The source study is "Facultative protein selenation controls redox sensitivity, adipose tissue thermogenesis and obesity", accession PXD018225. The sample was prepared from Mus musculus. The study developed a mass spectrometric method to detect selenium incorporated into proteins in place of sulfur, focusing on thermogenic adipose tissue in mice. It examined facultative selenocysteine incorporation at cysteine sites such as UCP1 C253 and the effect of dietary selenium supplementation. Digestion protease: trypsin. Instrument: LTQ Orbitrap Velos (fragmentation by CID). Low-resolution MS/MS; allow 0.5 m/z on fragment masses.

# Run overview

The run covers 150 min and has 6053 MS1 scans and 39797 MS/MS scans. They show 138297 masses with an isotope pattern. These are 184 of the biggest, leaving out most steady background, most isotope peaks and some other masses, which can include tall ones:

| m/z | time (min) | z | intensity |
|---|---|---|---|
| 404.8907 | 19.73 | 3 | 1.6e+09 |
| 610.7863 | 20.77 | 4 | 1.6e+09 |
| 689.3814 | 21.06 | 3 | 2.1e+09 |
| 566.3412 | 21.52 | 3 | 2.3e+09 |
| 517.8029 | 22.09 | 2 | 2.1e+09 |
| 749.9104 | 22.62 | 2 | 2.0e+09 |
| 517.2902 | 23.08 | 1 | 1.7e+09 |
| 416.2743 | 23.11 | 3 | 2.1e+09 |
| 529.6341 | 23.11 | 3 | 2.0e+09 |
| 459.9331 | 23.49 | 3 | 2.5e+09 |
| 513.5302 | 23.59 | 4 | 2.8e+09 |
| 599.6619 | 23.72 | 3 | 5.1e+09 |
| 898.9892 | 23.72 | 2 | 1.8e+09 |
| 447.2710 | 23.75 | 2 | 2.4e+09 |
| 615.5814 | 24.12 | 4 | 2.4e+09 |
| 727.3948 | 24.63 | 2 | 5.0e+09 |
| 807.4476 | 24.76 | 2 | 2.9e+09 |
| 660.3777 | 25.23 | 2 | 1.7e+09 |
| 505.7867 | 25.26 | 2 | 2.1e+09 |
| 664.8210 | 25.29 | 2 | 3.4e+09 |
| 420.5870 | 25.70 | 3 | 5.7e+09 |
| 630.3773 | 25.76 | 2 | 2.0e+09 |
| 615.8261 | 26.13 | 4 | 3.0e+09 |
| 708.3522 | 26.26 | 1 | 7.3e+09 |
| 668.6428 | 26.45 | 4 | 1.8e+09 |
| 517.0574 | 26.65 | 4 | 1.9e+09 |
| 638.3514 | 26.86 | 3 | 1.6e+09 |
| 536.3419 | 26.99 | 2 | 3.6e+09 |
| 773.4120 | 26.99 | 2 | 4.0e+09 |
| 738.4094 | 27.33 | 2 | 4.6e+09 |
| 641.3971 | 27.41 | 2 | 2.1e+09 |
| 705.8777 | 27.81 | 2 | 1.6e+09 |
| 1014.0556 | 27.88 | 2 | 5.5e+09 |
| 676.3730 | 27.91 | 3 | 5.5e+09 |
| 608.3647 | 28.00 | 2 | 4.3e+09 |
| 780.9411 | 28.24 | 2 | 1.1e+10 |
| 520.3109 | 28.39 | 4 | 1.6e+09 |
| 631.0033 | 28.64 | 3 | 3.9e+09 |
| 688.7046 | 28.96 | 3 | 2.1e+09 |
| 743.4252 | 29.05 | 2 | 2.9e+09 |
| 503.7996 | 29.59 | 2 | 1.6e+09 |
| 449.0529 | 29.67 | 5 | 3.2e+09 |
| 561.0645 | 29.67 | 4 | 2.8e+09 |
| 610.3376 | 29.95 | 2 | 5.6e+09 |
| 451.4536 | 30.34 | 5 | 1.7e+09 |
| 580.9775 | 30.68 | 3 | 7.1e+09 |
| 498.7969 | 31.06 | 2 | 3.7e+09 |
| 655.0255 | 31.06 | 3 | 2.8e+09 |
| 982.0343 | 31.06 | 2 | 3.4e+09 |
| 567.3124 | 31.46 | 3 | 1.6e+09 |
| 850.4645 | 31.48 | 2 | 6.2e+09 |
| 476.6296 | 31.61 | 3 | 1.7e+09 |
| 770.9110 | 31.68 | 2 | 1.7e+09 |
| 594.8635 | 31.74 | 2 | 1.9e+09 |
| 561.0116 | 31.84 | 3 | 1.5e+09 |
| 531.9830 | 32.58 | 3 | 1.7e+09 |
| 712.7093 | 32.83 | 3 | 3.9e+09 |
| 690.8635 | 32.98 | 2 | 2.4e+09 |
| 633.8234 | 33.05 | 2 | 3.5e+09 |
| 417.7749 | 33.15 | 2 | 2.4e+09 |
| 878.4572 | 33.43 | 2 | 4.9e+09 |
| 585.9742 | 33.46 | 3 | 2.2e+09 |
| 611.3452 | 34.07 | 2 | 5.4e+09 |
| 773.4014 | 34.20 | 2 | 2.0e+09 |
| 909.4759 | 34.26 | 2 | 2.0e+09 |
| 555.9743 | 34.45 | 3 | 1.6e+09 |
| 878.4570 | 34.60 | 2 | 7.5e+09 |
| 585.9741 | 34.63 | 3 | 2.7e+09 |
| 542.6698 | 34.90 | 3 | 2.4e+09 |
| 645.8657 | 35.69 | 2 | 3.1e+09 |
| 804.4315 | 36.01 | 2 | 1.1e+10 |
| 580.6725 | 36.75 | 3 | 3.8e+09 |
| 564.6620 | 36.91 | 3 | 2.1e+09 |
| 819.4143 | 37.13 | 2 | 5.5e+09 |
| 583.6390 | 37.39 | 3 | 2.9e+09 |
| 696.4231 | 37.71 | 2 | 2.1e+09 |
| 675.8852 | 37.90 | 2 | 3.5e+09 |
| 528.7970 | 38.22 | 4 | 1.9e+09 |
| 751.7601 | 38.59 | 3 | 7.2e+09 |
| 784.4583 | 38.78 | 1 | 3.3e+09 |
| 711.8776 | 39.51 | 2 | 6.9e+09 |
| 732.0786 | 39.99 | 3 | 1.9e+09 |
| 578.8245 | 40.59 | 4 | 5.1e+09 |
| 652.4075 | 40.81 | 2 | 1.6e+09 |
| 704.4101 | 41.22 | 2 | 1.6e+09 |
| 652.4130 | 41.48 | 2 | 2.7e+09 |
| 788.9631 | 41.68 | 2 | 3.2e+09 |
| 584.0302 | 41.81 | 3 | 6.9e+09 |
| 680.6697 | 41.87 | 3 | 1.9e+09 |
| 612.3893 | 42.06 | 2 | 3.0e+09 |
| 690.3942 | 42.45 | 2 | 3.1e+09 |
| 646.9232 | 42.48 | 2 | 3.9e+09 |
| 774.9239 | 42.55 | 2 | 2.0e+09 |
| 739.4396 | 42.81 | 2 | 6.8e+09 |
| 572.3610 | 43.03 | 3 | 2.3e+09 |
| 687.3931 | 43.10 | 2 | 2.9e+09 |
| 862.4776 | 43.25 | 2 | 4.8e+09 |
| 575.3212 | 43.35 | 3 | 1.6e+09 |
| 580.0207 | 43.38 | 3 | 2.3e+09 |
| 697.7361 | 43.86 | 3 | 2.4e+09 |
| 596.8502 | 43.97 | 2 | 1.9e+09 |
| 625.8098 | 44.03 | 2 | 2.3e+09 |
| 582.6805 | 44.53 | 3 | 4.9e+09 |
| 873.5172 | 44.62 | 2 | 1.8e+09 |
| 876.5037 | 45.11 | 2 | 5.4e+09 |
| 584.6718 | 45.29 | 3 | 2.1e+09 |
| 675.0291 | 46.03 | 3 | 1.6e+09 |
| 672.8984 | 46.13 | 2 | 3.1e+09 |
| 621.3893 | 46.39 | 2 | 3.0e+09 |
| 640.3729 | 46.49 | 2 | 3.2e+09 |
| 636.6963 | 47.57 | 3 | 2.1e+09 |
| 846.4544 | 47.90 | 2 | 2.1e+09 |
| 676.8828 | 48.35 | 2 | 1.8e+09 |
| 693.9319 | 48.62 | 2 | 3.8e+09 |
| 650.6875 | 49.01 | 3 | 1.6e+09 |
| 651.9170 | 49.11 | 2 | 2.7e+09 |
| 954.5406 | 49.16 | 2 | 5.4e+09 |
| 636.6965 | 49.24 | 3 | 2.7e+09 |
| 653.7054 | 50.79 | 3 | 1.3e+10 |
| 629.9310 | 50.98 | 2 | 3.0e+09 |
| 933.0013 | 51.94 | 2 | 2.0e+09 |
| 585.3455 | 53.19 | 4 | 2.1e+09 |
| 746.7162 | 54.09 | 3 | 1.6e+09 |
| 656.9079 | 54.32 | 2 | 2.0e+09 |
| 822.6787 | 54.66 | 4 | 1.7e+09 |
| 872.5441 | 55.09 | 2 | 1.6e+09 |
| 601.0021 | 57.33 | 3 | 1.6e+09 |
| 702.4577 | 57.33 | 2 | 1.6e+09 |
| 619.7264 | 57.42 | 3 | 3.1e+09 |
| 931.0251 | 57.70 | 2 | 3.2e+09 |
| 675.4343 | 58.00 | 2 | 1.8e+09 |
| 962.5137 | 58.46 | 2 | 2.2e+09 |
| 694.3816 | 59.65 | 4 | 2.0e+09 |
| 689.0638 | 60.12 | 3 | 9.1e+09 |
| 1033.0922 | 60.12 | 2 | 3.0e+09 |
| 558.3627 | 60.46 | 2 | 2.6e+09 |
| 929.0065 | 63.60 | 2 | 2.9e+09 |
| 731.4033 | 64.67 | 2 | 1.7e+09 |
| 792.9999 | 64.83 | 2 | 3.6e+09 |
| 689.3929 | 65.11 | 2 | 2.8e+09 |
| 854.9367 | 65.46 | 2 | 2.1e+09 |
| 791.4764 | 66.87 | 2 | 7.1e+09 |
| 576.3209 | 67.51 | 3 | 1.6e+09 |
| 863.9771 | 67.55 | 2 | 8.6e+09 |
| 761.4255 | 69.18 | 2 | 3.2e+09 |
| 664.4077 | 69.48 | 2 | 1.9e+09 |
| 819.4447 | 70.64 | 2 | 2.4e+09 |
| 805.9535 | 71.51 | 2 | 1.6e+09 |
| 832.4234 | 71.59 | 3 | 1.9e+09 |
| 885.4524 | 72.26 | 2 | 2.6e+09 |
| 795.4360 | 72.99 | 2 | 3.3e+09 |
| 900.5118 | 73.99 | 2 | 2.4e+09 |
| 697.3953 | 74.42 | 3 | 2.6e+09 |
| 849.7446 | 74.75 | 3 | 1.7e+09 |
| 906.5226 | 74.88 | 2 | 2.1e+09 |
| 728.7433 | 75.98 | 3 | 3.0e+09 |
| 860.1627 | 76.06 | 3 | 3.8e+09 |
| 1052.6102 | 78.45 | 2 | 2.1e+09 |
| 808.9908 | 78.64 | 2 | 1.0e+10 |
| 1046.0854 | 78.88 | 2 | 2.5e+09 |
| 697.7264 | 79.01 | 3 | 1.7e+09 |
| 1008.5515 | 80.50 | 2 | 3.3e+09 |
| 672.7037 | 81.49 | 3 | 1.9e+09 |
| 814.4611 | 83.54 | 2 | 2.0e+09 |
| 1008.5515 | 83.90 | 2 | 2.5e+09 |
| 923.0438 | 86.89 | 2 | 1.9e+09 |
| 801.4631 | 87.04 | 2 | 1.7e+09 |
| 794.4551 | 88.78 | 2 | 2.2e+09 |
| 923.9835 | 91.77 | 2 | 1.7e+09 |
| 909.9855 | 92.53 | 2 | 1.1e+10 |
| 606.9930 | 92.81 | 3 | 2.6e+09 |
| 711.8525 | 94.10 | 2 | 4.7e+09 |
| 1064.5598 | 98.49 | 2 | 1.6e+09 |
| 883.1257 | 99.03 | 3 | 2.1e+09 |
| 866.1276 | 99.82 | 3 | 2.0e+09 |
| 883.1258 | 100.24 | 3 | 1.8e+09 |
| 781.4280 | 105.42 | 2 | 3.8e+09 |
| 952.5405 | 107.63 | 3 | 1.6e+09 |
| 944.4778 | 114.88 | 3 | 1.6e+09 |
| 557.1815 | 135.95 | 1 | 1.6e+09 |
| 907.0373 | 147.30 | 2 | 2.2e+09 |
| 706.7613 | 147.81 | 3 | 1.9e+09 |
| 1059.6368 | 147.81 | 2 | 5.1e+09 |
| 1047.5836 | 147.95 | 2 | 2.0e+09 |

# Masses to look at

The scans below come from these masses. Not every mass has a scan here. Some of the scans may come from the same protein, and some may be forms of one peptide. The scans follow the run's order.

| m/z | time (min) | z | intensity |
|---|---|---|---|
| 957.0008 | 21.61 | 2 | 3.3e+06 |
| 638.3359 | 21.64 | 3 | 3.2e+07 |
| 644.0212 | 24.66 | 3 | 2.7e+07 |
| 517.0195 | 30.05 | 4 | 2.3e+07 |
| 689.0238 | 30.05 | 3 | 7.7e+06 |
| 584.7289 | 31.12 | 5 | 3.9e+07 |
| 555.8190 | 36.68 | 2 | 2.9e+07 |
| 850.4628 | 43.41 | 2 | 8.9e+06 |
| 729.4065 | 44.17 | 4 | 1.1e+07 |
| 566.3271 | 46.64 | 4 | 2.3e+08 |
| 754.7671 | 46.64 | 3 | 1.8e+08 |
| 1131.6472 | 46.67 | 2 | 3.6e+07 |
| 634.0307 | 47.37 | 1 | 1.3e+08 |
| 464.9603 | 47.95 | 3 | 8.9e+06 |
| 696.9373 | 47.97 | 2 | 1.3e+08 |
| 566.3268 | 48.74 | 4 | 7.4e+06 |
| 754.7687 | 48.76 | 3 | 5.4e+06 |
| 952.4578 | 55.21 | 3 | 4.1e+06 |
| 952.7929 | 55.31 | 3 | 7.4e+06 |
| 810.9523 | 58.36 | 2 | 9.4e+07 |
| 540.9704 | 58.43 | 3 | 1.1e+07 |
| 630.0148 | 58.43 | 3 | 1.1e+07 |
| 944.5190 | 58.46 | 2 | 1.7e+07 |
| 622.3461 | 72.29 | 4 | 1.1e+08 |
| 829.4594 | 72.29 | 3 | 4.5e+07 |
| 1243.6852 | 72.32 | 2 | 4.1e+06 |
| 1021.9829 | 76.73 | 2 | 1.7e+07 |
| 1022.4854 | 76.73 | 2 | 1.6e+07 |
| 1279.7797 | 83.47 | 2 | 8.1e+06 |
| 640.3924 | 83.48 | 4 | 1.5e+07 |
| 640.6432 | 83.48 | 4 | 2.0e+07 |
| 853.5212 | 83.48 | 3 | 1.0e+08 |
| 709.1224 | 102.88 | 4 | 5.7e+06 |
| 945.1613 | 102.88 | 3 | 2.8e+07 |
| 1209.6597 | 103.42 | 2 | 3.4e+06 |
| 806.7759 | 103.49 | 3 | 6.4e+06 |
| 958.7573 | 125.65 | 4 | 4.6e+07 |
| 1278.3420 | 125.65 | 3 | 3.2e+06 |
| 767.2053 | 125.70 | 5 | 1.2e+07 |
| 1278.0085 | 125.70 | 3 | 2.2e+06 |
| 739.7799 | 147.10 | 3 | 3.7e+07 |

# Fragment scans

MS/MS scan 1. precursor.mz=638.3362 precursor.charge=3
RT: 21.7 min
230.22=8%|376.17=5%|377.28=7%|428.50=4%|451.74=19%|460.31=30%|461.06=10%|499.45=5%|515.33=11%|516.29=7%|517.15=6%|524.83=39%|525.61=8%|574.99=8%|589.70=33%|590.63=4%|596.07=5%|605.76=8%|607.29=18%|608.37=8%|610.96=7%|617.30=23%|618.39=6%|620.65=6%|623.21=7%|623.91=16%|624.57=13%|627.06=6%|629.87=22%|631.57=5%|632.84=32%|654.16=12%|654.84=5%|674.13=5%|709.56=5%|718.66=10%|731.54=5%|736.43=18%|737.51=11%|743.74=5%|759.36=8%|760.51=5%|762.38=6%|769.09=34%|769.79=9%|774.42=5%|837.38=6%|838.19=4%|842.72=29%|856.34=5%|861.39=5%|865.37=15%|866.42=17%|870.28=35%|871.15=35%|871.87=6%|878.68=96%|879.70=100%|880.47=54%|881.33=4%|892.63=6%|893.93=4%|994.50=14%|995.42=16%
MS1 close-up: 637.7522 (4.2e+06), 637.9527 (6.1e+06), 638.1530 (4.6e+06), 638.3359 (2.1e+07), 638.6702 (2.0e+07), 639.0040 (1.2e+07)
Proposed sequence: [TMT6plex]-FTEEEEQQMK[TMT6plex]R
Match confidence: 0.99
Ions assigned:
y6++: 524.83
y7++: 589.70
y8++: 654.16
y9++: 718.66
y10++: 769.09
b1+: 377.28
b3+: 607.29
b4+: 736.43
b5+: 865.37
b6+: 994.50
b10++: 870.28
y2-NH3+: 515.33
y4-NH3+: 774.42
y5++ or b2-H2O+: 460.31
b3+ 13C: 608.37

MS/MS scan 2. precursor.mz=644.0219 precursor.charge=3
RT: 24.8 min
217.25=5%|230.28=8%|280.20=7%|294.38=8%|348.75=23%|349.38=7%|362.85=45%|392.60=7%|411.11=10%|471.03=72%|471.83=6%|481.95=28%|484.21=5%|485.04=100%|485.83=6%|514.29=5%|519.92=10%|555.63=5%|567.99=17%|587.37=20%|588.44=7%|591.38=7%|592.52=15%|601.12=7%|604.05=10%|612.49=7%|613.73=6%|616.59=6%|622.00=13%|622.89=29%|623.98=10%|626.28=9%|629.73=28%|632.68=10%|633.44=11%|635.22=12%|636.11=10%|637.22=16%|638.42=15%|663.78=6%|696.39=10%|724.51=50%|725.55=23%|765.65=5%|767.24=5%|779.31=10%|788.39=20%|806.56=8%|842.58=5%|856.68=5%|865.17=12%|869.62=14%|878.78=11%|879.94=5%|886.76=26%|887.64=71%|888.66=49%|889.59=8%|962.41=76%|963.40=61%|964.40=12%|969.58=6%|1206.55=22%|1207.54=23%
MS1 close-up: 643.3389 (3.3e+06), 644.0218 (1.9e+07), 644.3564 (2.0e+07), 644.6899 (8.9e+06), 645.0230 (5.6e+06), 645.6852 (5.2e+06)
Proposed sequence: [TMT6plex]-K[TMT6plex]HPFPC[Nethylmaleimide]PTTYR
Match confidence: 0.99
Ions assigned:
y5+: 637.22
y7+: 962.41
y7++: 481.95
y9+: 1206.55
y9++: 604.05
b1+: 587.37
b1++: 294.38
b2+: 724.51
b2++: 362.85
b4++: 485.04
b10++: 878.78
b10-H2O++: 869.62
b9-NH3++ or b9-H2O++: 788.39
b1+ 13C: 588.44
b2+ 13C: 725.55

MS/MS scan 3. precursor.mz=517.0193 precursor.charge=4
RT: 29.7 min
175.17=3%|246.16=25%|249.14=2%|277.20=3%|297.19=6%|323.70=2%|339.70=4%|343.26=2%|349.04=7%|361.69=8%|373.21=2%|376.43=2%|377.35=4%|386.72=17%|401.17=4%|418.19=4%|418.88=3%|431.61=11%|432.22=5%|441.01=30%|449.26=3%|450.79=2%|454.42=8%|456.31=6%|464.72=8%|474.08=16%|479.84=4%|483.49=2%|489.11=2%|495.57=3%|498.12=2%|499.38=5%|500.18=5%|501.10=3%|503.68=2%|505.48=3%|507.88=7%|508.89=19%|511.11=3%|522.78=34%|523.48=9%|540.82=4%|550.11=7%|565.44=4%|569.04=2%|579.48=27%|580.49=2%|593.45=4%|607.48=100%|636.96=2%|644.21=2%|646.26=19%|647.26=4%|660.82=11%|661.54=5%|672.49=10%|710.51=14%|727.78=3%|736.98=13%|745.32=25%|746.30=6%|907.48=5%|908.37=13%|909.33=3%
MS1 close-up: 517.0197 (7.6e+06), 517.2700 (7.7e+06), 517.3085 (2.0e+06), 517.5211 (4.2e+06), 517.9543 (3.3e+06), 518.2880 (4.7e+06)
Proposed sequence: [TMT6plex]-LIHEGGAHIYVC[Nethylmaleimide]GDAR
Match confidence: 0.99
Ions assigned:
y1+: 175.17
y2+: 246.16
y4+: 418.19
y5+: 646.26
y6+: 745.32
y6++: 373.21
y7+: 908.37
y12++: 672.49
y13++: 736.98
b1+: 343.26
b2+: 456.31
b3+: 593.45
b3++: 297.19
b4++: 361.69
b7+: 907.48
b7++: 454.42
b8++: 522.78
b9++: 579.48
b10++: 660.82
b10+++: 441.01
b11++: 710.51
b11+++: 474.08
b14+++: 607.48
y4-NH3+: 401.17
a3+: 565.44
y5+ 13C: 647.26
y6+ 13C: 746.30
y7+ 13C: 909.33

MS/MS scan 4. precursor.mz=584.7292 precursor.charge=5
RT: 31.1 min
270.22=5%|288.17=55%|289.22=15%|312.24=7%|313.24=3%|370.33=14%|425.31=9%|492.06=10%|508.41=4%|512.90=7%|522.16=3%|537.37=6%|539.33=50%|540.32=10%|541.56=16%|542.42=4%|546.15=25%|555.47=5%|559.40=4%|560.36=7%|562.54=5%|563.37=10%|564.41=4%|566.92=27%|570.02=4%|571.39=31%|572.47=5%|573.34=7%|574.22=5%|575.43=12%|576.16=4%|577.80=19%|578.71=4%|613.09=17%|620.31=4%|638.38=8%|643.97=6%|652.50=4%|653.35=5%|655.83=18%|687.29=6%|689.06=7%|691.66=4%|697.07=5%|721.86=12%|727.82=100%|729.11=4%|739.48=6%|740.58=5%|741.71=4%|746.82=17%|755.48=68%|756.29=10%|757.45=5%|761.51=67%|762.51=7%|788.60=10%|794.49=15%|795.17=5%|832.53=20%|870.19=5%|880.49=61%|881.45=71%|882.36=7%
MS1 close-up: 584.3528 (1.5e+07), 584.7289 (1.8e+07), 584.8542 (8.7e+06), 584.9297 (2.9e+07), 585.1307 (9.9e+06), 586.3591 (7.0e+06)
Proposed sequence: no confident match

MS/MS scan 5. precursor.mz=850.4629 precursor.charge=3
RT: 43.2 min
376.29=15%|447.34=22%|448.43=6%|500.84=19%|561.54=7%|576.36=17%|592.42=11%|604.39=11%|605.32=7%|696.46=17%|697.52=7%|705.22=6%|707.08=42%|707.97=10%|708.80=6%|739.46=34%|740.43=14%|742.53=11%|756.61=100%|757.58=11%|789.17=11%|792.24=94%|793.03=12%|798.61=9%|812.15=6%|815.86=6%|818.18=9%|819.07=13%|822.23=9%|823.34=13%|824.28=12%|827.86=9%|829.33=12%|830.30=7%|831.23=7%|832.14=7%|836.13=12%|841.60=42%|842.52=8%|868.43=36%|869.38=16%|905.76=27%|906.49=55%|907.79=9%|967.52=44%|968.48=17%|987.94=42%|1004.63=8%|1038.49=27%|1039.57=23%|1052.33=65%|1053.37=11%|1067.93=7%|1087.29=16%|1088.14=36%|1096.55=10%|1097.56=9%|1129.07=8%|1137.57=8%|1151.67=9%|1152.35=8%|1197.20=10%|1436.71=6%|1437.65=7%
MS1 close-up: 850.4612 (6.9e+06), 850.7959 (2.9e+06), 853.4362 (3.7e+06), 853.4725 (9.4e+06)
Proposed sequence: [TMT6plex]-VHPNSVHIC[Nethylmaleimide]AVAVEYEAK[TMT6plex]
Match confidence: 0.99
Ions assigned:
y1+: 376.29
y2+: 447.34
y3+: 576.36
y4+: 739.46
y5+: 868.43
y6+: 967.52
y7+: 1038.49
y8+: 1137.57
y10+: 1436.71
b7++: 500.84
b10++: 707.08
b11++: 756.61
b12++: 792.24
b13++: 841.60
b15++: 987.94
b16++: 1052.33
b8-NH3+: 1096.55
y2+ 13C: 448.43
y4+ 13C: 740.43
y5+ 13C: 869.38
y6+ 13C: 968.48
b8-NH3+ 13C: 1097.56
y10+ 13C: 1437.65

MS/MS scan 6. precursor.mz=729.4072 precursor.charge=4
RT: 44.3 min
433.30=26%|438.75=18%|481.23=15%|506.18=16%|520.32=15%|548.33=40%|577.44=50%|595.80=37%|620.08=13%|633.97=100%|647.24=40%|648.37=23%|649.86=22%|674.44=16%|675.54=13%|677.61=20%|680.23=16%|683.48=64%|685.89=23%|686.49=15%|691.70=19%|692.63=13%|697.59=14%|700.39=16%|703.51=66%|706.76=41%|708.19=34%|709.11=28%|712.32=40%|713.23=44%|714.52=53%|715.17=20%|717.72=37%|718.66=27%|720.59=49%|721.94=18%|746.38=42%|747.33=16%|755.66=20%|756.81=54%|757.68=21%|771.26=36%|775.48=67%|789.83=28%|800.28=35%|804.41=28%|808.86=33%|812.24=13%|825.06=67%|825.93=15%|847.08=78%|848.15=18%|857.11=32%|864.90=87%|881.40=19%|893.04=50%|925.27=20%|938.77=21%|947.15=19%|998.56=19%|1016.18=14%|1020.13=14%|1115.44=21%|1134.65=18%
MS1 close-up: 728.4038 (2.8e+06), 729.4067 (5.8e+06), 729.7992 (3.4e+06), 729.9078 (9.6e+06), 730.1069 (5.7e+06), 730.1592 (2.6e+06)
Proposed sequence: [TMT6plex]-NHPALNYNIVSGPPTHNIVVN[Deamidated]GK[TMT6plex]
Match confidence: 0.98
Ions assigned:
y2+: 433.30
y3+: 548.33
y4+: 647.24
y5+: 746.38
y11++: 703.51
y13++: 775.48
y14++: 825.06
y15++: 881.40
y16++: 938.77
y21+++: 812.24
b2+: 481.23
b6++: 438.75
b7++: 520.32
b8++: 577.44
b9++: 633.97
b10++: 683.48
b12++: 755.66
b19++: 1134.65
y5+ 13C: 747.33

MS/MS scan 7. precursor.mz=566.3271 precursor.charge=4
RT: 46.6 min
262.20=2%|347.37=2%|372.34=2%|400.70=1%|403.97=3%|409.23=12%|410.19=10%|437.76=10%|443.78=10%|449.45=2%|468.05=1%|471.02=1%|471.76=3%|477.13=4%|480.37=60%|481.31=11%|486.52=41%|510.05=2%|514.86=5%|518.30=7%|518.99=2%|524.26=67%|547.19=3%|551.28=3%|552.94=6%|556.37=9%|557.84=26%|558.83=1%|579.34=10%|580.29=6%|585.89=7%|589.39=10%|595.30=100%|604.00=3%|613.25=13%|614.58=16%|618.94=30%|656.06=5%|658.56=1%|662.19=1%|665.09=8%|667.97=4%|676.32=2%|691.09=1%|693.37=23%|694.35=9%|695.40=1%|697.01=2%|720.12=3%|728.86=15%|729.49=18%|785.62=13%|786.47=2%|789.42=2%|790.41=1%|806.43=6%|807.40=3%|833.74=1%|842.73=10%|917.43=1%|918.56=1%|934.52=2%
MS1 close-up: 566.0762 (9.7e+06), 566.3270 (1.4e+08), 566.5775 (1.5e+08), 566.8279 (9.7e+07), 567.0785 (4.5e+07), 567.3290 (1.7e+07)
Proposed sequence: [TMT6plex]-FHK[TMT6plex]DGALTQLNVAFSR
Match confidence: 0.99
Ions assigned:
y3+: 409.23
y4+: 480.37
y5+: 579.34
y6+: 693.37
y6++: 347.37
y7+: 806.43
y7++: 403.97
y9++: 518.30
b6++: 557.84
b7++: 614.58
b8++: 665.09
b8+++: 443.78
b9++: 728.86
b10++: 785.62
b10+++: 524.26
b11++: 842.73
b12+++: 595.30
b13+++: 618.94
y6-NH3+: 676.32
y7-NH3+: 789.42
b9+++ or a2+: 486.52
y4+ 13C: 481.31
y6+ 13C: 694.35
y7-NH3+ 13C: 790.41
y7+ 13C: 807.40

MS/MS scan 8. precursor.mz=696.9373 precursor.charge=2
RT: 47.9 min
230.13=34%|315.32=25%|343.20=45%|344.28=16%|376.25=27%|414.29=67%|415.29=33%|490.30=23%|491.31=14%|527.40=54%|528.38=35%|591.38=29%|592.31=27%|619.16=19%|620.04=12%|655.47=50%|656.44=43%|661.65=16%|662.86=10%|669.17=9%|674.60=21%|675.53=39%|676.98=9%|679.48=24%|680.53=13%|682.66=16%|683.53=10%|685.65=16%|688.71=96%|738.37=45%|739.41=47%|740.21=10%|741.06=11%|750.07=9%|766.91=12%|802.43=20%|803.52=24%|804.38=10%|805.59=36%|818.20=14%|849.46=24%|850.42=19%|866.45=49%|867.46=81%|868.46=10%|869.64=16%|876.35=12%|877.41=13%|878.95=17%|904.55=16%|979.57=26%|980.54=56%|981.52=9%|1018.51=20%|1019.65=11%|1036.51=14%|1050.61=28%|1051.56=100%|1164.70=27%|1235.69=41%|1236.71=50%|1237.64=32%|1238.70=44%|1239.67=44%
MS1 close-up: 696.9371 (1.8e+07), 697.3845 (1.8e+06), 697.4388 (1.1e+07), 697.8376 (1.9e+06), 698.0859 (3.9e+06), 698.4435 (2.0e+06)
Proposed sequence: [TMT6plex]-LAIQFTNK[TMT6plex]
Match confidence: 0.99
Ions assigned:
y1+: 376.25
y2+: 490.30
y3+: 591.38
y4+: 738.37
y5+: 866.45
y6+: 979.57
y7+: 1050.61
b1+: 343.20
b2+: 414.29
b3+: 527.40
b4+: 655.47
b5+: 802.43
y5-NH3+: 849.46
a1+: 315.32

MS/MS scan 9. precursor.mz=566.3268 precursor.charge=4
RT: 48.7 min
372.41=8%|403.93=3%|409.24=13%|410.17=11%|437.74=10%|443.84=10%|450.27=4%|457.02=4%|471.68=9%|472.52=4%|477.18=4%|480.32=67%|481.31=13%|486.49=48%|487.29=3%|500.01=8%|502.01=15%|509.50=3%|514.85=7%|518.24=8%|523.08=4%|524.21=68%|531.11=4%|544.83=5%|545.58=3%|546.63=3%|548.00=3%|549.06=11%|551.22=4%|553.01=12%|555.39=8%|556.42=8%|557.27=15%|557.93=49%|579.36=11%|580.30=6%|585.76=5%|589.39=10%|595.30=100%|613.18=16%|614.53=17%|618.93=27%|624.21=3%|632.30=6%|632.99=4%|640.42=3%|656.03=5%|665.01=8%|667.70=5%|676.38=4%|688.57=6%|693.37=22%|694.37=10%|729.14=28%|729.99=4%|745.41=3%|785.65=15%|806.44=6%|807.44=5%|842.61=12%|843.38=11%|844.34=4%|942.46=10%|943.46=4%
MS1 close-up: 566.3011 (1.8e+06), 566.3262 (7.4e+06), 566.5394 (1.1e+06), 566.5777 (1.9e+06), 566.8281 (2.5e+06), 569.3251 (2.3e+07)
The same precursor as scan 7, but 2 min later. Recurring here: that scan's b11++, b12+++, b13+++, y3+, y4+, y5+, y6+ and y7+.
Proposed sequence: [TMT6plex]-FHK[TMT6plex]DGALTQLNVAFSR
Match confidence: 0.99
Ions assigned:
y3+: 409.24
y4+: 480.32
y5+: 579.36
y6+: 693.37
y7+: 806.44
b6++: 557.93
b7++: 614.53
b8++: 665.01
b8+++: 443.84
b9++: 729.14
b10++: 785.65
b10+++: 524.21
b11++: 842.61
b12+++: 595.30
b13+++: 618.93
b9+++ or a2+: 486.49
y4+ 13C: 481.31
y6+ 13C: 694.37

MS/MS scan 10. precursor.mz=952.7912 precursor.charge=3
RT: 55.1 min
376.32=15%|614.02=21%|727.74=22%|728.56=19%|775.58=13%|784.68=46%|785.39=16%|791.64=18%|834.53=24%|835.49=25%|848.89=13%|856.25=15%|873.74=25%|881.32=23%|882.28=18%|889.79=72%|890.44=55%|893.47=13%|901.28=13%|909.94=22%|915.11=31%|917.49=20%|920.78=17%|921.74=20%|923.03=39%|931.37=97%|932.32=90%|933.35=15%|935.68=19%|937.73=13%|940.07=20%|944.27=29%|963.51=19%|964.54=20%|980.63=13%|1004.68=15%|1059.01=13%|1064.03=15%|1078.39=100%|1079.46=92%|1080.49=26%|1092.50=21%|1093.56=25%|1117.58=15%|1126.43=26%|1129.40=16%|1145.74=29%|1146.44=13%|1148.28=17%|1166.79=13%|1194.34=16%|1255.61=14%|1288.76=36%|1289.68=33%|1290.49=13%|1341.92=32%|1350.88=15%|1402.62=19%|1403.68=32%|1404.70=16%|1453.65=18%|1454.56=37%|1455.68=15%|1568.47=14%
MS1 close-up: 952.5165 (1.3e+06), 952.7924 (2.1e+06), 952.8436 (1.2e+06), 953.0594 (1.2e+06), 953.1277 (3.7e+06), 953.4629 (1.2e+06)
Proposed sequence: [TMT6plex]-AAEIGYEDPINPTYEATN[Deamidated]AMYHR
Match confidence: 0.60
Ions assigned:
y7+: 893.47
y8+: 964.54
y9+: 1093.56
y12+: 1454.56
y12++: 727.74
y13++: 784.68
y15++: 889.79
b6+: 834.53
b7+: 963.51
b10+: 1288.76
b11+: 1402.62
b19++: 1126.43
b22++: 1341.92
b14-H2O++: 873.74
b10+ 13C: 1289.68
y12+ 13C: 1455.68

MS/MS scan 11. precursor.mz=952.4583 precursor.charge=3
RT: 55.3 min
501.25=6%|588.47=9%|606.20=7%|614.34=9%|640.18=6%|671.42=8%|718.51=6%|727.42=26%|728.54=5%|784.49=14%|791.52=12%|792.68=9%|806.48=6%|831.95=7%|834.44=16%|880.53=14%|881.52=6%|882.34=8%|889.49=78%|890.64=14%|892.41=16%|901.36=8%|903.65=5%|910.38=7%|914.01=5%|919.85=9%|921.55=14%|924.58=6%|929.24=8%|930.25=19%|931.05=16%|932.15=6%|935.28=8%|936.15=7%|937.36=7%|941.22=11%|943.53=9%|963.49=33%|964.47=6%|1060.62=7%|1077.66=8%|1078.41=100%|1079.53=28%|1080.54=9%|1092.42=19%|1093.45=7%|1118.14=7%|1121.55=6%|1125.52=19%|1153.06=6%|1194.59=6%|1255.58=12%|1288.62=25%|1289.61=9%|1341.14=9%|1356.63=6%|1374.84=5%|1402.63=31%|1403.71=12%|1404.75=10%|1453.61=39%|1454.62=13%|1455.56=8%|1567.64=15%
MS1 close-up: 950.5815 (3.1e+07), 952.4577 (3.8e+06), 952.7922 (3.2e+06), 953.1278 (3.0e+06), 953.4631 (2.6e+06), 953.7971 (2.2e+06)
Proposed sequence: [TMT6plex]-AAEIGYEDPINPTYEATNAMYHR
Match confidence: 0.99
Ions assigned:
y4+: 606.20
y7+: 892.41
y9+: 1092.42
y10+: 1255.58
y11+: 1356.63
y12+: 1453.61
y12++: 727.42
y13+: 1567.64
y13++: 784.49
y15++: 889.49
y19++: 1121.55
b3+: 501.25
b4+: 614.34
b5+: 671.42
b6+: 834.44
b8+: 1078.41
b10+: 1288.62
b11+: 1402.63
b14++: 882.34
b19++: 1125.52
b22++: 1341.14
y14-H2O++: 831.95
y15-H2O++: 880.53
a6+: 806.48
b7+ or y8+: 963.49
b8+ 13C: 1079.53
y9+ 13C: 1093.45
b10+ 13C: 1289.61
b11+ 13C: 1403.71
y12+ 13C: 1454.62

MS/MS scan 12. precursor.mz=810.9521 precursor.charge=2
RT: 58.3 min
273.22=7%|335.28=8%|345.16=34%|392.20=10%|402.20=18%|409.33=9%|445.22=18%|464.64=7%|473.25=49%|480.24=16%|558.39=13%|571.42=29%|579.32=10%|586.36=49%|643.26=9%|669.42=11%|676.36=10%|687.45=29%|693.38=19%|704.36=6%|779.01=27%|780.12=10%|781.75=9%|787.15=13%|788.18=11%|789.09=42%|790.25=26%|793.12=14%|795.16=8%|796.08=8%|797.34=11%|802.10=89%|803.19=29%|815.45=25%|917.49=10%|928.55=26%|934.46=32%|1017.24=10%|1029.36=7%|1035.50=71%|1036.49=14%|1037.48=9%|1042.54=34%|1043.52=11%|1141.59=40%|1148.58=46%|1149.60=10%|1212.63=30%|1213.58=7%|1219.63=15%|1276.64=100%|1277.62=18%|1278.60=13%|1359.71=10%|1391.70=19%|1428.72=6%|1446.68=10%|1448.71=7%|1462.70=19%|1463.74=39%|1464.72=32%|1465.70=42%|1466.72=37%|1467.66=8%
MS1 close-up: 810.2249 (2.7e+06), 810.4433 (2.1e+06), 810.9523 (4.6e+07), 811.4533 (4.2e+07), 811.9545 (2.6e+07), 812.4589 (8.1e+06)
Relative to scan 9, the neutral mass is about 641.39 Da lighter. Shared peaks include that scan's y4+, y5+ and y6+.
Proposed sequence: [TMT6plex]-DGALTQLNVAFSR
Match confidence: 0.99
Ions assigned:
y4+: 480.24
y5+: 579.32
y6+: 693.38
y8+: 934.46
y9+: 1035.50
y10+: 1148.58
y11+: 1219.63
y12+: 1276.64
b1+: 345.16
b2+: 402.20
b3+: 473.25
b4+: 586.36
b5+: 687.45
b6+: 815.45
b7+: 928.55
b8+: 1042.54
b9+: 1141.59
b10+: 1212.63
b11+: 1359.71
b12+: 1446.68
y3-NH3+: 392.20
y6-NH3+: 676.36
y8-NH3+: 917.49
b5-H2O+: 669.42
b6-H2O+: 797.34
b12-H2O+: 1428.72
a3+: 445.22
a4+: 558.39
p-H2O++: 802.10
y9+ 13C: 1036.49
b8+ 13C: 1043.52
y10+ 13C: 1149.60
b10+ 13C: 1213.58
y12+ 13C: 1277.62

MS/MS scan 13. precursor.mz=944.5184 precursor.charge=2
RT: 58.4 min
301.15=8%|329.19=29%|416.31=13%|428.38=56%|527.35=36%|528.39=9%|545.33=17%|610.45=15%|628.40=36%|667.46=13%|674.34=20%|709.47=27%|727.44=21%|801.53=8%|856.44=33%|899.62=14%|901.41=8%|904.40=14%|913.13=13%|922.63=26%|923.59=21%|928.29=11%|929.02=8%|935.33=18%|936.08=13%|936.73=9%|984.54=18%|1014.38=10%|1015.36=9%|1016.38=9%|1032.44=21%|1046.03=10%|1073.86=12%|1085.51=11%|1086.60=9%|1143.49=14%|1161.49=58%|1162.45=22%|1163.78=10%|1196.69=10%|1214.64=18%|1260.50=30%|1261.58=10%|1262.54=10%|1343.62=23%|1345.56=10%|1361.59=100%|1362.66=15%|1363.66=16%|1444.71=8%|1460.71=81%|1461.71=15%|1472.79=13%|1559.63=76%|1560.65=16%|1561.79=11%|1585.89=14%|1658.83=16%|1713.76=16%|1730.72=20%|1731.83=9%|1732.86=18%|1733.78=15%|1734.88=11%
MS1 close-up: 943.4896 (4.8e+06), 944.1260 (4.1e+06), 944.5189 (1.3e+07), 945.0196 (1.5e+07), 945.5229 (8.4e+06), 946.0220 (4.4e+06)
Proposed sequence: [TMT6plex]-VVVTVEQTEEELQR
Match confidence: 0.99
Ions assigned:
y3+: 416.31
y4+: 545.33
y5+: 674.34
y7+: 904.40
y8+: 1032.44
y9+: 1161.49
y10+: 1260.50
y11+: 1361.59
y12+: 1460.71
y13+: 1559.63
b1+: 329.19
b2+: 428.38
b3+: 527.35
b4+: 628.40
b5+: 727.44
b6+: 856.44
b7+: 984.54
b8+: 1085.51
b9+: 1214.64
b11+: 1472.79
b12+: 1585.89
b13+: 1713.76
y9-H2O+: 1143.49
b4-H2O+: 610.45
b5-H2O+: 709.47
b9-H2O+: 1196.69
a1+: 301.15
a11+: 1444.71
b10+ or y11-H2O+: 1343.62
p-H2O++: 935.33
b3+ 13C: 528.39
b8+ 13C: 1086.60
y9+ 13C: 1162.45
y10+ 13C: 1261.58
y11+ 13C: 1362.66
y12+ 13C: 1461.71
y13+ 13C: 1560.65

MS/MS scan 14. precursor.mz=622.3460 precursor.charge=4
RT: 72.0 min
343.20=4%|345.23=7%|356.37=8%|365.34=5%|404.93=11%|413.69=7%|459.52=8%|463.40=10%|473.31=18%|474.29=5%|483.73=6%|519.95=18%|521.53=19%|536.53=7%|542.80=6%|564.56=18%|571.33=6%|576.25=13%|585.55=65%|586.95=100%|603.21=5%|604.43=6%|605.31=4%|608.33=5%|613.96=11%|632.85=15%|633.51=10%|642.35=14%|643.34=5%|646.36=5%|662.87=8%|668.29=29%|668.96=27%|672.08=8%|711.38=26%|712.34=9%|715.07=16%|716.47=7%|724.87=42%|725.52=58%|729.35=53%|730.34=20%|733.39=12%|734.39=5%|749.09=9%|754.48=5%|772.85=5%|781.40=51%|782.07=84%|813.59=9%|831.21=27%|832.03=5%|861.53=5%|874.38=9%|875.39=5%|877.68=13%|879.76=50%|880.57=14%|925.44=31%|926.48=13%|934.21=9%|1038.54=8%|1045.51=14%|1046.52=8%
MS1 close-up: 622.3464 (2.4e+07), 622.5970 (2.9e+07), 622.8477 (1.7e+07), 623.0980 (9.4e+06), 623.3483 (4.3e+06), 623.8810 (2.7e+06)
Proposed sequence: [TMT6plex]-LC[Nethylmaleimide]ASPVLLAHHEQLFQVAR
Match confidence: 0.99
Ions assigned:
y3+: 345.23
y4+: 473.31
y6+: 733.39
y7+: 861.53
y9++: 564.56
y10++: 632.85
y11++: 668.29
y12++: 724.87
y13++: 781.40
y13+++: 521.53
y14++: 831.21
y15++: 879.76
y15+++: 586.95
b1+: 343.20
b2+: 571.33
b3+: 642.35
b4+: 729.35
b6+: 925.44
b7+: 1038.54
b11++: 749.09
b12++: 813.59
b13++: 877.68
b13+++: 585.55
b14++: 934.21
b4-H2O+: 711.38
y4+ 13C: 474.29
b3+ 13C: 643.34
b4-H2O+ 13C: 712.34
b4+ 13C: 730.34
y6+ 13C: 734.39
b6+ 13C: 926.48

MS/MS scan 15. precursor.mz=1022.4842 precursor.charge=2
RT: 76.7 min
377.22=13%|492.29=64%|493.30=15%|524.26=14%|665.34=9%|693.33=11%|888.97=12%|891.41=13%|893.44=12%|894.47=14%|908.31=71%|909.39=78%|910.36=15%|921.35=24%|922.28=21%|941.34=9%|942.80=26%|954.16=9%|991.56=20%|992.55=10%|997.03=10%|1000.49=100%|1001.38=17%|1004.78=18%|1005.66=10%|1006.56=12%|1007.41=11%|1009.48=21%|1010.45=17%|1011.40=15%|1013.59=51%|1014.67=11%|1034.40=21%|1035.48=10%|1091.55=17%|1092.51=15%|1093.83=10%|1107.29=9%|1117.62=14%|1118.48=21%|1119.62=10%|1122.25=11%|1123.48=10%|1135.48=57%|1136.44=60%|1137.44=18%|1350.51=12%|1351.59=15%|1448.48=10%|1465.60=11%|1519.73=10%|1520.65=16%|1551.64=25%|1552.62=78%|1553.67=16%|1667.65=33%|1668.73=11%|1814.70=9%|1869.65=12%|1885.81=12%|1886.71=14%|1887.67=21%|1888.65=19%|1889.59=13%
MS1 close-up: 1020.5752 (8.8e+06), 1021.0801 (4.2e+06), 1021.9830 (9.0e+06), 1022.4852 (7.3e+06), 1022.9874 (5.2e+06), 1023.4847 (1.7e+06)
Proposed sequence: [TMT6plex]-FDSNC[Nethylmaleimide]ITPGTEFMAR at M+1
Match confidence: 0.90
Alternative assignments: [TMT6plex]-FDSN[Deamidated]C[Nethylmaleimide]ITPGTEFMAR (prob. 0.05)
The 1 Da shift has two readings: isotope or deamidation.
Ions assigned (top candidate):
y4+: 524.26
y8+: 908.31
y9+: 1009.48
y11+: 1350.51
y13+: 1551.64
b2+: 492.29
b4+: 693.33
b5+: 921.35
b6+: 1034.40
b7+: 1135.48
b11+: 1519.73
b7-NH3+: 1118.48
a4+: 665.34
a5+: 893.44
b1+ or y3+: 377.22
b2+ 13C: 493.30
b6+ 13C: 1035.48
b7-NH3+ 13C: 1119.62

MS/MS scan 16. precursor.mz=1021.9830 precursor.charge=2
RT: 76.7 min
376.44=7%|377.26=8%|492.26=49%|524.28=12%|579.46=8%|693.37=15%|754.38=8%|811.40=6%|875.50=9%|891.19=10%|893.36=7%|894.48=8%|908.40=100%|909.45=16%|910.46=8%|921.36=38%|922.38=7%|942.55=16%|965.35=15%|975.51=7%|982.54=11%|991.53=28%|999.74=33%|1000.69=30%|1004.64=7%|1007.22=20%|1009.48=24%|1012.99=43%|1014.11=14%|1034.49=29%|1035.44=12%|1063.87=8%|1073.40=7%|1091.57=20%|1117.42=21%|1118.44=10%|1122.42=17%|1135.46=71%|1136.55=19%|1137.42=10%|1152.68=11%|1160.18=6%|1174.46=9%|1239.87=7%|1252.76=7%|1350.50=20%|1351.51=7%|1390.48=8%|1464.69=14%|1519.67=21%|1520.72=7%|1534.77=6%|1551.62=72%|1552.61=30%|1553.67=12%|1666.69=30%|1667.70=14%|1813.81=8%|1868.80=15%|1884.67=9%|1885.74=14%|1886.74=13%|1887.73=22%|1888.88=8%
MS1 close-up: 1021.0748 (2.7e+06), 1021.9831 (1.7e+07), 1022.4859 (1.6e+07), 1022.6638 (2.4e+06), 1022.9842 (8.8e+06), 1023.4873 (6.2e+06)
Proposed sequence: [TMT6plex]-FDSNC[Nethylmaleimide]ITPGTEFMAR
Match confidence: 0.99
Ions assigned:
y4+: 524.28
y6+: 754.38
y7+: 811.40
y8+: 908.40
y9+: 1009.48
y10+: 1122.42
y11+: 1350.50
y12+: 1464.69
y13+: 1551.62
y14+: 1666.69
b2+: 492.26
b3+: 579.46
b4+: 693.37
b5+: 921.36
b6+: 1034.49
b7+: 1135.46
b10+: 1390.48
b11+: 1519.67
b14+: 1868.80
y9-H2O+: 991.53
y13-NH3+: 1534.77
b7-H2O+: 1117.42
a5+: 893.36
y3+ or b1+: 377.26
p-H2O++: 1012.99
y8+ 13C: 909.45
b5+ 13C: 922.38
b6+ 13C: 1035.44
b7+ 13C: 1136.55
y11+ 13C: 1351.51
b11+ 13C: 1520.72
y13+ 13C: 1552.61
y14+ 13C: 1667.70

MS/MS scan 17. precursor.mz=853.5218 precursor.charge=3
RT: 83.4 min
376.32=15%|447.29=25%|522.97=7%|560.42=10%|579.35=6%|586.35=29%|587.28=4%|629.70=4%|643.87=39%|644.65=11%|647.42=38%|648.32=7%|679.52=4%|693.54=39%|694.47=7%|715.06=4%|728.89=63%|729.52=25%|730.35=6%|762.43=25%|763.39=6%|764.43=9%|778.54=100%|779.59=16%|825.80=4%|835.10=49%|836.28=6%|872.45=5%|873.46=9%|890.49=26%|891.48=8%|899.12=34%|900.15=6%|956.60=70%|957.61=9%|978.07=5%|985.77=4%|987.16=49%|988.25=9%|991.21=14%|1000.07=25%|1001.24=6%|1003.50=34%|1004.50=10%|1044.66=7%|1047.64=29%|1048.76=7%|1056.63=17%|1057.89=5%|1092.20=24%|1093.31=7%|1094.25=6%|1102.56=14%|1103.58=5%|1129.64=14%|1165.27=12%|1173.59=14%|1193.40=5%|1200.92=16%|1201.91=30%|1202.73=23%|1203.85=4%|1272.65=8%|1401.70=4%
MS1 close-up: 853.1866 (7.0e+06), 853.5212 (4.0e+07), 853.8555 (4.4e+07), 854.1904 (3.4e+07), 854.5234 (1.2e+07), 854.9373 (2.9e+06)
Proposed sequence: [TMT6plex]-AAVDTK[TMT6plex]LEVAVLQDSIAK[TMT6plex]
Match confidence: 0.99
Ions assigned:
y1+: 376.32
y2+: 447.29
y3+: 560.42
y4+: 647.42
y5+: 762.43
y6+: 890.49
y7+: 1003.50
y8+: 1102.56
y9+: 1173.59
y10+: 1272.65
y11+: 1401.70
y14++: 987.16
y17++: 1129.64
b4+: 586.35
b6++: 522.97
b8++: 643.87
b9++: 693.54
b10++: 728.89
b11++: 778.54
b12++: 835.10
b13++: 899.12
b14++: 956.60
b15++: 1000.07
b16++: 1056.63
b17++: 1092.20
y6-H2O+: 872.45
y6-NH3+: 873.46
y14-H2O++: 978.07
b15-H2O++: 991.21
b16-H2O++: 1047.64
y4+ 13C: 648.32
y5+ 13C: 763.39
y6+ 13C: 891.48
y7+ 13C: 1004.50
y8+ 13C: 1103.58

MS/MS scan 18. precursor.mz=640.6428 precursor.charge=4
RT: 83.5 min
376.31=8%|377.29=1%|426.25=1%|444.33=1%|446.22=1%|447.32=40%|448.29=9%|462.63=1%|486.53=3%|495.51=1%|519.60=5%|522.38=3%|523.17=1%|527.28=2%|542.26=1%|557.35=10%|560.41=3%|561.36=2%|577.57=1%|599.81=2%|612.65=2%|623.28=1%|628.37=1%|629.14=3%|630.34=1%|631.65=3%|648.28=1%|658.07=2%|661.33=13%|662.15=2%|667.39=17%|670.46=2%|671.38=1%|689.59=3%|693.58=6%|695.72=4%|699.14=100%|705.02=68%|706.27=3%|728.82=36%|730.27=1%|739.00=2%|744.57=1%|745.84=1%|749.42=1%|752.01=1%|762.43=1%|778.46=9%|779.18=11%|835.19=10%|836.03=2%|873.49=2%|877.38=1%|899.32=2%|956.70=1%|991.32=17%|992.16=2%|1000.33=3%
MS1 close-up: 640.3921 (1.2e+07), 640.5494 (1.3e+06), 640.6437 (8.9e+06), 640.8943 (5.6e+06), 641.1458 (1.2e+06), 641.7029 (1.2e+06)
Proposed sequence: [TMT6plex]-AAVDTK[TMT6plex]LEVAVLQDSIAK[TMT6plex] at M+1
Match confidence: 0.99
Ions assigned:
y1+: 376.31
y2+: 447.32
y3+: 560.41
b9++: 693.58
b10++: 728.82
b11++: 778.46
b12++: 835.19
b13++: 899.32
b15++: 1000.33
y6-NH3+: 873.49
b15-H2O++: 991.32
y1+ 13C: 377.29
y2+ 13C: 448.29

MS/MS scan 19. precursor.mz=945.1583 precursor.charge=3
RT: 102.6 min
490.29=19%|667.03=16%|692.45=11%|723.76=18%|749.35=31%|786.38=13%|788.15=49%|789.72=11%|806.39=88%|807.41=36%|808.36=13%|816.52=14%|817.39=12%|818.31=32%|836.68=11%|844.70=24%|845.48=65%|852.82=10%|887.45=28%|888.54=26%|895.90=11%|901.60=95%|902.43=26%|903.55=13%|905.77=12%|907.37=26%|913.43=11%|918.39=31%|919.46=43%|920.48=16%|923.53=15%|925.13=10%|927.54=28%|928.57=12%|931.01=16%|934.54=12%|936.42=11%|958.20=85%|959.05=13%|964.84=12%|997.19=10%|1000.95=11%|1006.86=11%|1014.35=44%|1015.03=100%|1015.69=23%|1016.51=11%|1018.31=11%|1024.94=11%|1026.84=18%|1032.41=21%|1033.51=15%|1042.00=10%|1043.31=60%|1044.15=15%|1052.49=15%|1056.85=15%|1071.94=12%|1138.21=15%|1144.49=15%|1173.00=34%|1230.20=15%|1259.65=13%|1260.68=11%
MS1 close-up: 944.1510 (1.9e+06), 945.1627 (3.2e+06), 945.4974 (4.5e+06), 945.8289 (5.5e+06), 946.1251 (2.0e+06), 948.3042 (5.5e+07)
Proposed sequence: [TMT6plex]-RDENVC[Nethylmaleimide]NFLEGGLLIGGSDNK[TMT6plex]
Match confidence: 0.99
Ions assigned:
y2+: 490.29
y4+: 692.45
y5+: 749.35
y6+: 806.39
y7+: 919.46
y8+: 1032.41
y11+: 1259.65
b8++: 667.03
b10++: 788.15
b13++: 901.60
b14++: 958.20
b15++: 1014.35
b16++: 1043.31
b19++: 1173.00
y6+ 13C: 807.41
y7+ 13C: 920.48
y8+ 13C: 1033.51
y11+ 13C: 1260.68

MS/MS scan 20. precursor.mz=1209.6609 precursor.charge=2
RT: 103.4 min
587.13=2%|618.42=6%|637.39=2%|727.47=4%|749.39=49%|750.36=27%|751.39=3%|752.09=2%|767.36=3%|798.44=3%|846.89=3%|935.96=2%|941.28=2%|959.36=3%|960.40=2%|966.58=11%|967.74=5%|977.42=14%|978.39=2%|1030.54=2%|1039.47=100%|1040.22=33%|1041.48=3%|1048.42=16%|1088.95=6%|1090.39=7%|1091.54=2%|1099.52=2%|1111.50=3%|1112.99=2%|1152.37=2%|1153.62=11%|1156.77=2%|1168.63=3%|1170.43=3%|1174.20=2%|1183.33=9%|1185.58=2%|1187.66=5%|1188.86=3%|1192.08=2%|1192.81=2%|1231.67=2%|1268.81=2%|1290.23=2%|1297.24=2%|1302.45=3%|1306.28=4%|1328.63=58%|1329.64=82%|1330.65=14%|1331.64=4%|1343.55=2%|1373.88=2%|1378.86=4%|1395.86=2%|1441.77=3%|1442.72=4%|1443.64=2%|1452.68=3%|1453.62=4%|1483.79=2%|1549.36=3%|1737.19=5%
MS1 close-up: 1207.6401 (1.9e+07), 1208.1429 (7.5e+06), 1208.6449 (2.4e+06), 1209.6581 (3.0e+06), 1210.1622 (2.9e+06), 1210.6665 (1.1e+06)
Proposed sequence: [Acetyl]-AEVPPGPSSLLPPPAPAAPAAAELR
Match confidence: 0.90
Ions assigned:
y7+: 727.47
y8+: 798.44
y10+: 966.58
y13+: 1231.67
y14+: 1328.63
y15+: 1441.77
y22++: 1039.47
y24++: 1153.62
b10+: 977.42
b11+: 1090.39
b12+: 1187.66
b15+: 1452.68
b10-H2O+: 959.36
a8+: 749.39
b10-H2O+ 13C: 960.40
y10+ 13C: 967.74
b10+ 13C: 978.39
b11+ 13C: 1091.54

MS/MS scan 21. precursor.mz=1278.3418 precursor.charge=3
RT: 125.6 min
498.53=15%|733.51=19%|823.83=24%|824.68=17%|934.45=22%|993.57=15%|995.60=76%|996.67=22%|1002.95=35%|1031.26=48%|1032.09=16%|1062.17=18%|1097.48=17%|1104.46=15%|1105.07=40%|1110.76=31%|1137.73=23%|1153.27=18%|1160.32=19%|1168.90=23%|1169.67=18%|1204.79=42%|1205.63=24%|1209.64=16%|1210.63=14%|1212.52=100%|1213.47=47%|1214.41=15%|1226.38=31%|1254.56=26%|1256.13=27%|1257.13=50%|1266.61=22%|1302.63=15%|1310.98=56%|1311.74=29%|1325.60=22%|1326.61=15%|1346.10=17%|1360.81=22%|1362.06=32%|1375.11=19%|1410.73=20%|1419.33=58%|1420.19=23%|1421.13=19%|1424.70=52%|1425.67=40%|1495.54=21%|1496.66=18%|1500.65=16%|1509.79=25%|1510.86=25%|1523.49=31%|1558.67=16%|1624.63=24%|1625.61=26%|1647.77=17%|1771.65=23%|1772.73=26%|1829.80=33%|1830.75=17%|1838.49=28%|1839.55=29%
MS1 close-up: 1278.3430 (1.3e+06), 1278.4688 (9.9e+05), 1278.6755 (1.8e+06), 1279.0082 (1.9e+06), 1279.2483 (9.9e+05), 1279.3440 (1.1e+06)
Proposed sequence: [TMT6plex]-DVQNTFYDIVAEFGPMEHTQAVDYVK[TMT6plex]K[TMT6plex] at M+1
Match confidence: 0.95
Ions assigned:
y2+: 733.51
y4+: 995.60
y4++: 498.53
y5+: 1110.76
y6+: 1209.64
y9+: 1509.79
y13++: 1002.95
y14++: 1031.26
y15++: 1105.07
y16++: 1168.90
y17++: 1204.79
y18++: 1254.56
y19++: 1310.98
y22++: 1523.49
b6+: 934.45
b7+: 1097.48
b9+: 1325.60
b10+: 1424.70
b12+: 1624.63
b22++: 1362.06
b23++: 1419.33
b24++: 1500.65
y13-H2O++: 993.57
b8+ or b19++: 1212.52
y4+ 13C: 996.67
y6+ 13C: 1210.63
b9+ 13C: 1326.61
b10+ 13C: 1425.67
y9+ 13C: 1510.86
b12+ 13C: 1625.61

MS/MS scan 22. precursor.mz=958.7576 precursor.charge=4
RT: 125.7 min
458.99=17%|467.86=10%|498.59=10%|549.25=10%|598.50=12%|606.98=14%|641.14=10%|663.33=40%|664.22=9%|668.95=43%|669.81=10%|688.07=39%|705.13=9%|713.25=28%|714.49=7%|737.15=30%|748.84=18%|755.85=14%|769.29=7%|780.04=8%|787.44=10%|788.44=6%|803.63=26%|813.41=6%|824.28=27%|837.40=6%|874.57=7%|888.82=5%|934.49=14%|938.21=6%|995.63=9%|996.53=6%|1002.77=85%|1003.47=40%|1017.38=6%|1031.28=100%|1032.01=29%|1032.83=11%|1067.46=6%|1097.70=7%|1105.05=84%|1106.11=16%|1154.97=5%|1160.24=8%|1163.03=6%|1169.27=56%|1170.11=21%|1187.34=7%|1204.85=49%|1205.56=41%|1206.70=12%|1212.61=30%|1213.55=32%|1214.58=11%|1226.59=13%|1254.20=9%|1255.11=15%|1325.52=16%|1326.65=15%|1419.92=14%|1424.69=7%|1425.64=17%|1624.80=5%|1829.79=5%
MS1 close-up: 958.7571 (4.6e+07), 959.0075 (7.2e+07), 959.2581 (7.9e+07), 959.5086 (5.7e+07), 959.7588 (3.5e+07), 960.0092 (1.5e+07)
Proposed sequence: [TMT6plex]-DVQNTFYDIVAEFGPMEHTQAVDYVK[TMT6plex]K[TMT6plex]
Match confidence: 0.99
Ions assigned:
y4+: 995.63
y4++: 498.59
y7++: 641.14
y8++: 705.13
y9++: 755.85
y10++: 824.28
y11++: 888.82
y13++: 1002.77
y13+++: 668.95
y14++: 1031.28
y14+++: 688.07
y15++: 1105.05
y15+++: 737.15
y16++: 1169.27
y16+++: 780.04
y17++: 1204.85
y17+++: 803.63
y18++: 1254.20
b5+: 787.44
b6+: 934.49
b6++: 467.86
b7+: 1097.70
b7++: 549.25
b8++: 606.98
b9+: 1325.52
b10+: 1424.69
b12+: 1624.80
y16-H2O++: 1160.24
b5-H2O+: 769.29
b8+ or b19++: 1212.61
b5+ 13C: 788.44
y4+ 13C: 996.53
b9+ 13C: 1326.65

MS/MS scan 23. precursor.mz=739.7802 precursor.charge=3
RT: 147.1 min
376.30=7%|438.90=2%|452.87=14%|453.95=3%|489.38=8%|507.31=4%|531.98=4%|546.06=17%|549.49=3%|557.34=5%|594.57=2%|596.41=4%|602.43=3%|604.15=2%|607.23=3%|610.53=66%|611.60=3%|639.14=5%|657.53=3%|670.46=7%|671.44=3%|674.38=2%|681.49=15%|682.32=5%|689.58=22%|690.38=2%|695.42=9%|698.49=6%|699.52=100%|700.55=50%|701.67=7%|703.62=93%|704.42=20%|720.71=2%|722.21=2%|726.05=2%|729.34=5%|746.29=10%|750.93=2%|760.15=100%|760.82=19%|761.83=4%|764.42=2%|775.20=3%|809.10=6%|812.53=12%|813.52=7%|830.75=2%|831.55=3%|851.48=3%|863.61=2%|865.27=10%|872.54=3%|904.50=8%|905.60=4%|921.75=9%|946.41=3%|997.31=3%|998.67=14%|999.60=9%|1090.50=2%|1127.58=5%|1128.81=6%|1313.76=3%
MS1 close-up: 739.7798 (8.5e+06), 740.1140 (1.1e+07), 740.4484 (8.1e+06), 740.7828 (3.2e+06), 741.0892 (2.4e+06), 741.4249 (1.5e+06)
Proposed sequence: [TMT6plex]-VVELPHWEWLPLLK[TMT6plex]
Match confidence: 0.99
Ions assigned:
y1+: 376.30
y2+: 489.38
y3+: 602.43
y4+: 699.52
y5+: 812.53
y6+: 998.67
y8+: 1313.76
y8++: 657.53
b3+: 557.34
b4+: 670.46
b6+: 904.50
b6++: 452.87
b7++: 546.06
b8++: 610.53
b9++: 703.62
b10++: 760.15
b12++: 865.27
b13++: 921.75
y4-H2O+: 681.49
b4+ 13C: 671.44
y4-H2O+ 13C: 682.32
y4+ 13C: 700.55
y5+ 13C: 813.52
b6+ 13C: 905.60
y6+ 13C: 999.60

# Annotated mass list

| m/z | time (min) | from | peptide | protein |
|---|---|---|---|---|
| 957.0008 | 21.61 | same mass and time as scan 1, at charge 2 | [TMT6plex]-FTEEEEQQMK[TMT6plex]R | Prodh |
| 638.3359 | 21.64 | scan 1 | [TMT6plex]-FTEEEEQQMK[TMT6plex]R | Prodh |
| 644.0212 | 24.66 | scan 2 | [TMT6plex]-K[TMT6plex]HPFPC[Nethylmaleimide]PTTYR | Por |
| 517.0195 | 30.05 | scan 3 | [TMT6plex]-LIHEGGAHIYVC[Nethylmaleimide]GDAR | Por |
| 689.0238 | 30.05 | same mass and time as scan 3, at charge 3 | [TMT6plex]-LIHEGGAHIYVC[Nethylmaleimide]GDAR | Por |
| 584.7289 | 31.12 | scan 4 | unassigned | - |
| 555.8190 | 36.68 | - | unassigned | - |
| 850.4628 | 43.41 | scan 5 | [TMT6plex]-VHPNSVHIC[Nethylmaleimide]AVAVEYEAK[TMT6plex] | Por |
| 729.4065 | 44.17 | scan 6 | [TMT6plex]-NHPALNYNIVSGPPTHNIVVN[Deamidated]GK[TMT6plex] | Sptlc1 |
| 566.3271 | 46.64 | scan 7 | [TMT6plex]-FHK[TMT6plex]DGALTQLNVAFSR | Por |
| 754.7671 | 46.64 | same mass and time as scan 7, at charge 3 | [TMT6plex]-FHK[TMT6plex]DGALTQLNVAFSR | Por |
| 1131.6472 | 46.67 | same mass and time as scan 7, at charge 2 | [TMT6plex]-FHK[TMT6plex]DGALTQLNVAFSR | Por |
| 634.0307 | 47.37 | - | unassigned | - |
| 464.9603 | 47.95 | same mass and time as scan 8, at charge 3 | [TMT6plex]-LAIQFTNK[TMT6plex] | Fastkd5 |
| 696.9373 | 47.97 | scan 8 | [TMT6plex]-LAIQFTNK[TMT6plex] | Fastkd5 |
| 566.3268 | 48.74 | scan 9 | [TMT6plex]-FHK[TMT6plex]DGALTQLNVAFSR | Por |
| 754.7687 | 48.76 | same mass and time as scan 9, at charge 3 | [TMT6plex]-FHK[TMT6plex]DGALTQLNVAFSR | Por |
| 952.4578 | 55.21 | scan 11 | [TMT6plex]-AAEIGYEDPINPTYEATNAMYHR | Prodh |
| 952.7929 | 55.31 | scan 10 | [TMT6plex]-AAEIGYEDPINPTYEATN[Deamidated]AMYHR (uncertain) | Prodh, if the peptide is right |
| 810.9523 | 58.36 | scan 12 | [TMT6plex]-DGALTQLNVAFSR | Por |
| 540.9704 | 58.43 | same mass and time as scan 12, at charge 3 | [TMT6plex]-DGALTQLNVAFSR | Por |
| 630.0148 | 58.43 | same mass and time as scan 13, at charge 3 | [TMT6plex]-VVVTVEQTEEELQR | Sptlc1 |
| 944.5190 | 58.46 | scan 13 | [TMT6plex]-VVVTVEQTEEELQR | Sptlc1 |
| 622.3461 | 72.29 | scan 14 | [TMT6plex]-LC[Nethylmaleimide]ASPVLLAHHEQLFQVAR | Prodh |
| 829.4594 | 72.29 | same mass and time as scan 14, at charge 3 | [TMT6plex]-LC[Nethylmaleimide]ASPVLLAHHEQLFQVAR | Prodh |
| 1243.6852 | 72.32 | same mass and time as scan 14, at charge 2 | [TMT6plex]-LC[Nethylmaleimide]ASPVLLAHHEQLFQVAR | Prodh |
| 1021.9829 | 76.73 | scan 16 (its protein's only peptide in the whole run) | [TMT6plex]-FDSNC[Nethylmaleimide]ITPGTEFMAR | Xrn1 (rests on one peptide) |
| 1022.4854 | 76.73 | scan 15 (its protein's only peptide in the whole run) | [TMT6plex]-FDSNC[Nethylmaleimide]ITPGTEFMAR at M+1 | Xrn1 (rests on one peptide) |
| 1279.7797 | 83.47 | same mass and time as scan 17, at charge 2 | [TMT6plex]-AAVDTK[TMT6plex]LEVAVLQDSIAK[TMT6plex] | Prodh |
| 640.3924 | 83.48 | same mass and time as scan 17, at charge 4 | [TMT6plex]-AAVDTK[TMT6plex]LEVAVLQDSIAK[TMT6plex] | Prodh |
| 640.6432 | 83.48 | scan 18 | [TMT6plex]-AAVDTK[TMT6plex]LEVAVLQDSIAK[TMT6plex] at M+1 | Prodh |
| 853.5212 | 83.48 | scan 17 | [TMT6plex]-AAVDTK[TMT6plex]LEVAVLQDSIAK[TMT6plex] | Prodh |
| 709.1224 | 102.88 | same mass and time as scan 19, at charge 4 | [TMT6plex]-RDENVC[Nethylmaleimide]NFLEGGLLIGGSDNK[TMT6plex] | Ap3s1 |
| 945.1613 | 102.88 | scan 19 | [TMT6plex]-RDENVC[Nethylmaleimide]NFLEGGLLIGGSDNK[TMT6plex] | Ap3s1 |
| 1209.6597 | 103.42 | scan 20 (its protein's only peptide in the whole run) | [Acetyl]-AEVPPGPSSLLPPPAPAAPAAAELR | Naa30 (rests on one peptide) |
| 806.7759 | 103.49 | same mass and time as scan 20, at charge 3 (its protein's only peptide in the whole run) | [Acetyl]-AEVPPGPSSLLPPPAPAAPAAAELR | Naa30 (rests on one peptide) |
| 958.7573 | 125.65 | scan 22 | [TMT6plex]-DVQNTFYDIVAEFGPMEHTQAVDYVK[TMT6plex]K[TMT6plex] | Por |
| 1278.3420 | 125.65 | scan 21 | [TMT6plex]-DVQNTFYDIVAEFGPMEHTQAVDYVK[TMT6plex]K[TMT6plex] at M+1 | Por |
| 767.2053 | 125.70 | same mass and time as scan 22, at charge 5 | [TMT6plex]-DVQNTFYDIVAEFGPMEHTQAVDYVK[TMT6plex]K[TMT6plex] | Por |
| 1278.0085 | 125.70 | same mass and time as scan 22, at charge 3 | [TMT6plex]-DVQNTFYDIVAEFGPMEHTQAVDYVK[TMT6plex]K[TMT6plex] | Por |
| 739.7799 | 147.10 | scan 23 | [TMT6plex]-VVELPHWEWLPLLK[TMT6plex] | Fastkd5 |

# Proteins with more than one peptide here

- Scans 1, 11, 14, 17 and 18: 4 peptides of Proline dehydrogenase 1, mitochondrial (Prodh, Q9WU79). These scans cover residues 78-96, 270-287, 347-357 and 453-475 of its 599 residues. Scan 10 may belong here too.
- Scans 2, 3, 5, 7, 9, 12, 21 and 22: 6 peptides of NADPH--cytochrome P450 reductase (Por, P37040). These scans cover residues 358-368, 464-481, 582-597, 619-634 and 639-665 of its 678 residues.
- Scans 6 and 13: 2 peptides of Serine palmitoyltransferase 1 (Sptlc1, O35704). These scans cover residues 76-98 and 446-459 of its 473 residues.
- Scans 8 and 23: 2 peptides of FAST kinase domain-containing protein 5, mitochondrial (Fastkd5, Q7TMV3). These scans cover residues 695-702 and 730-743 of its 762 residues.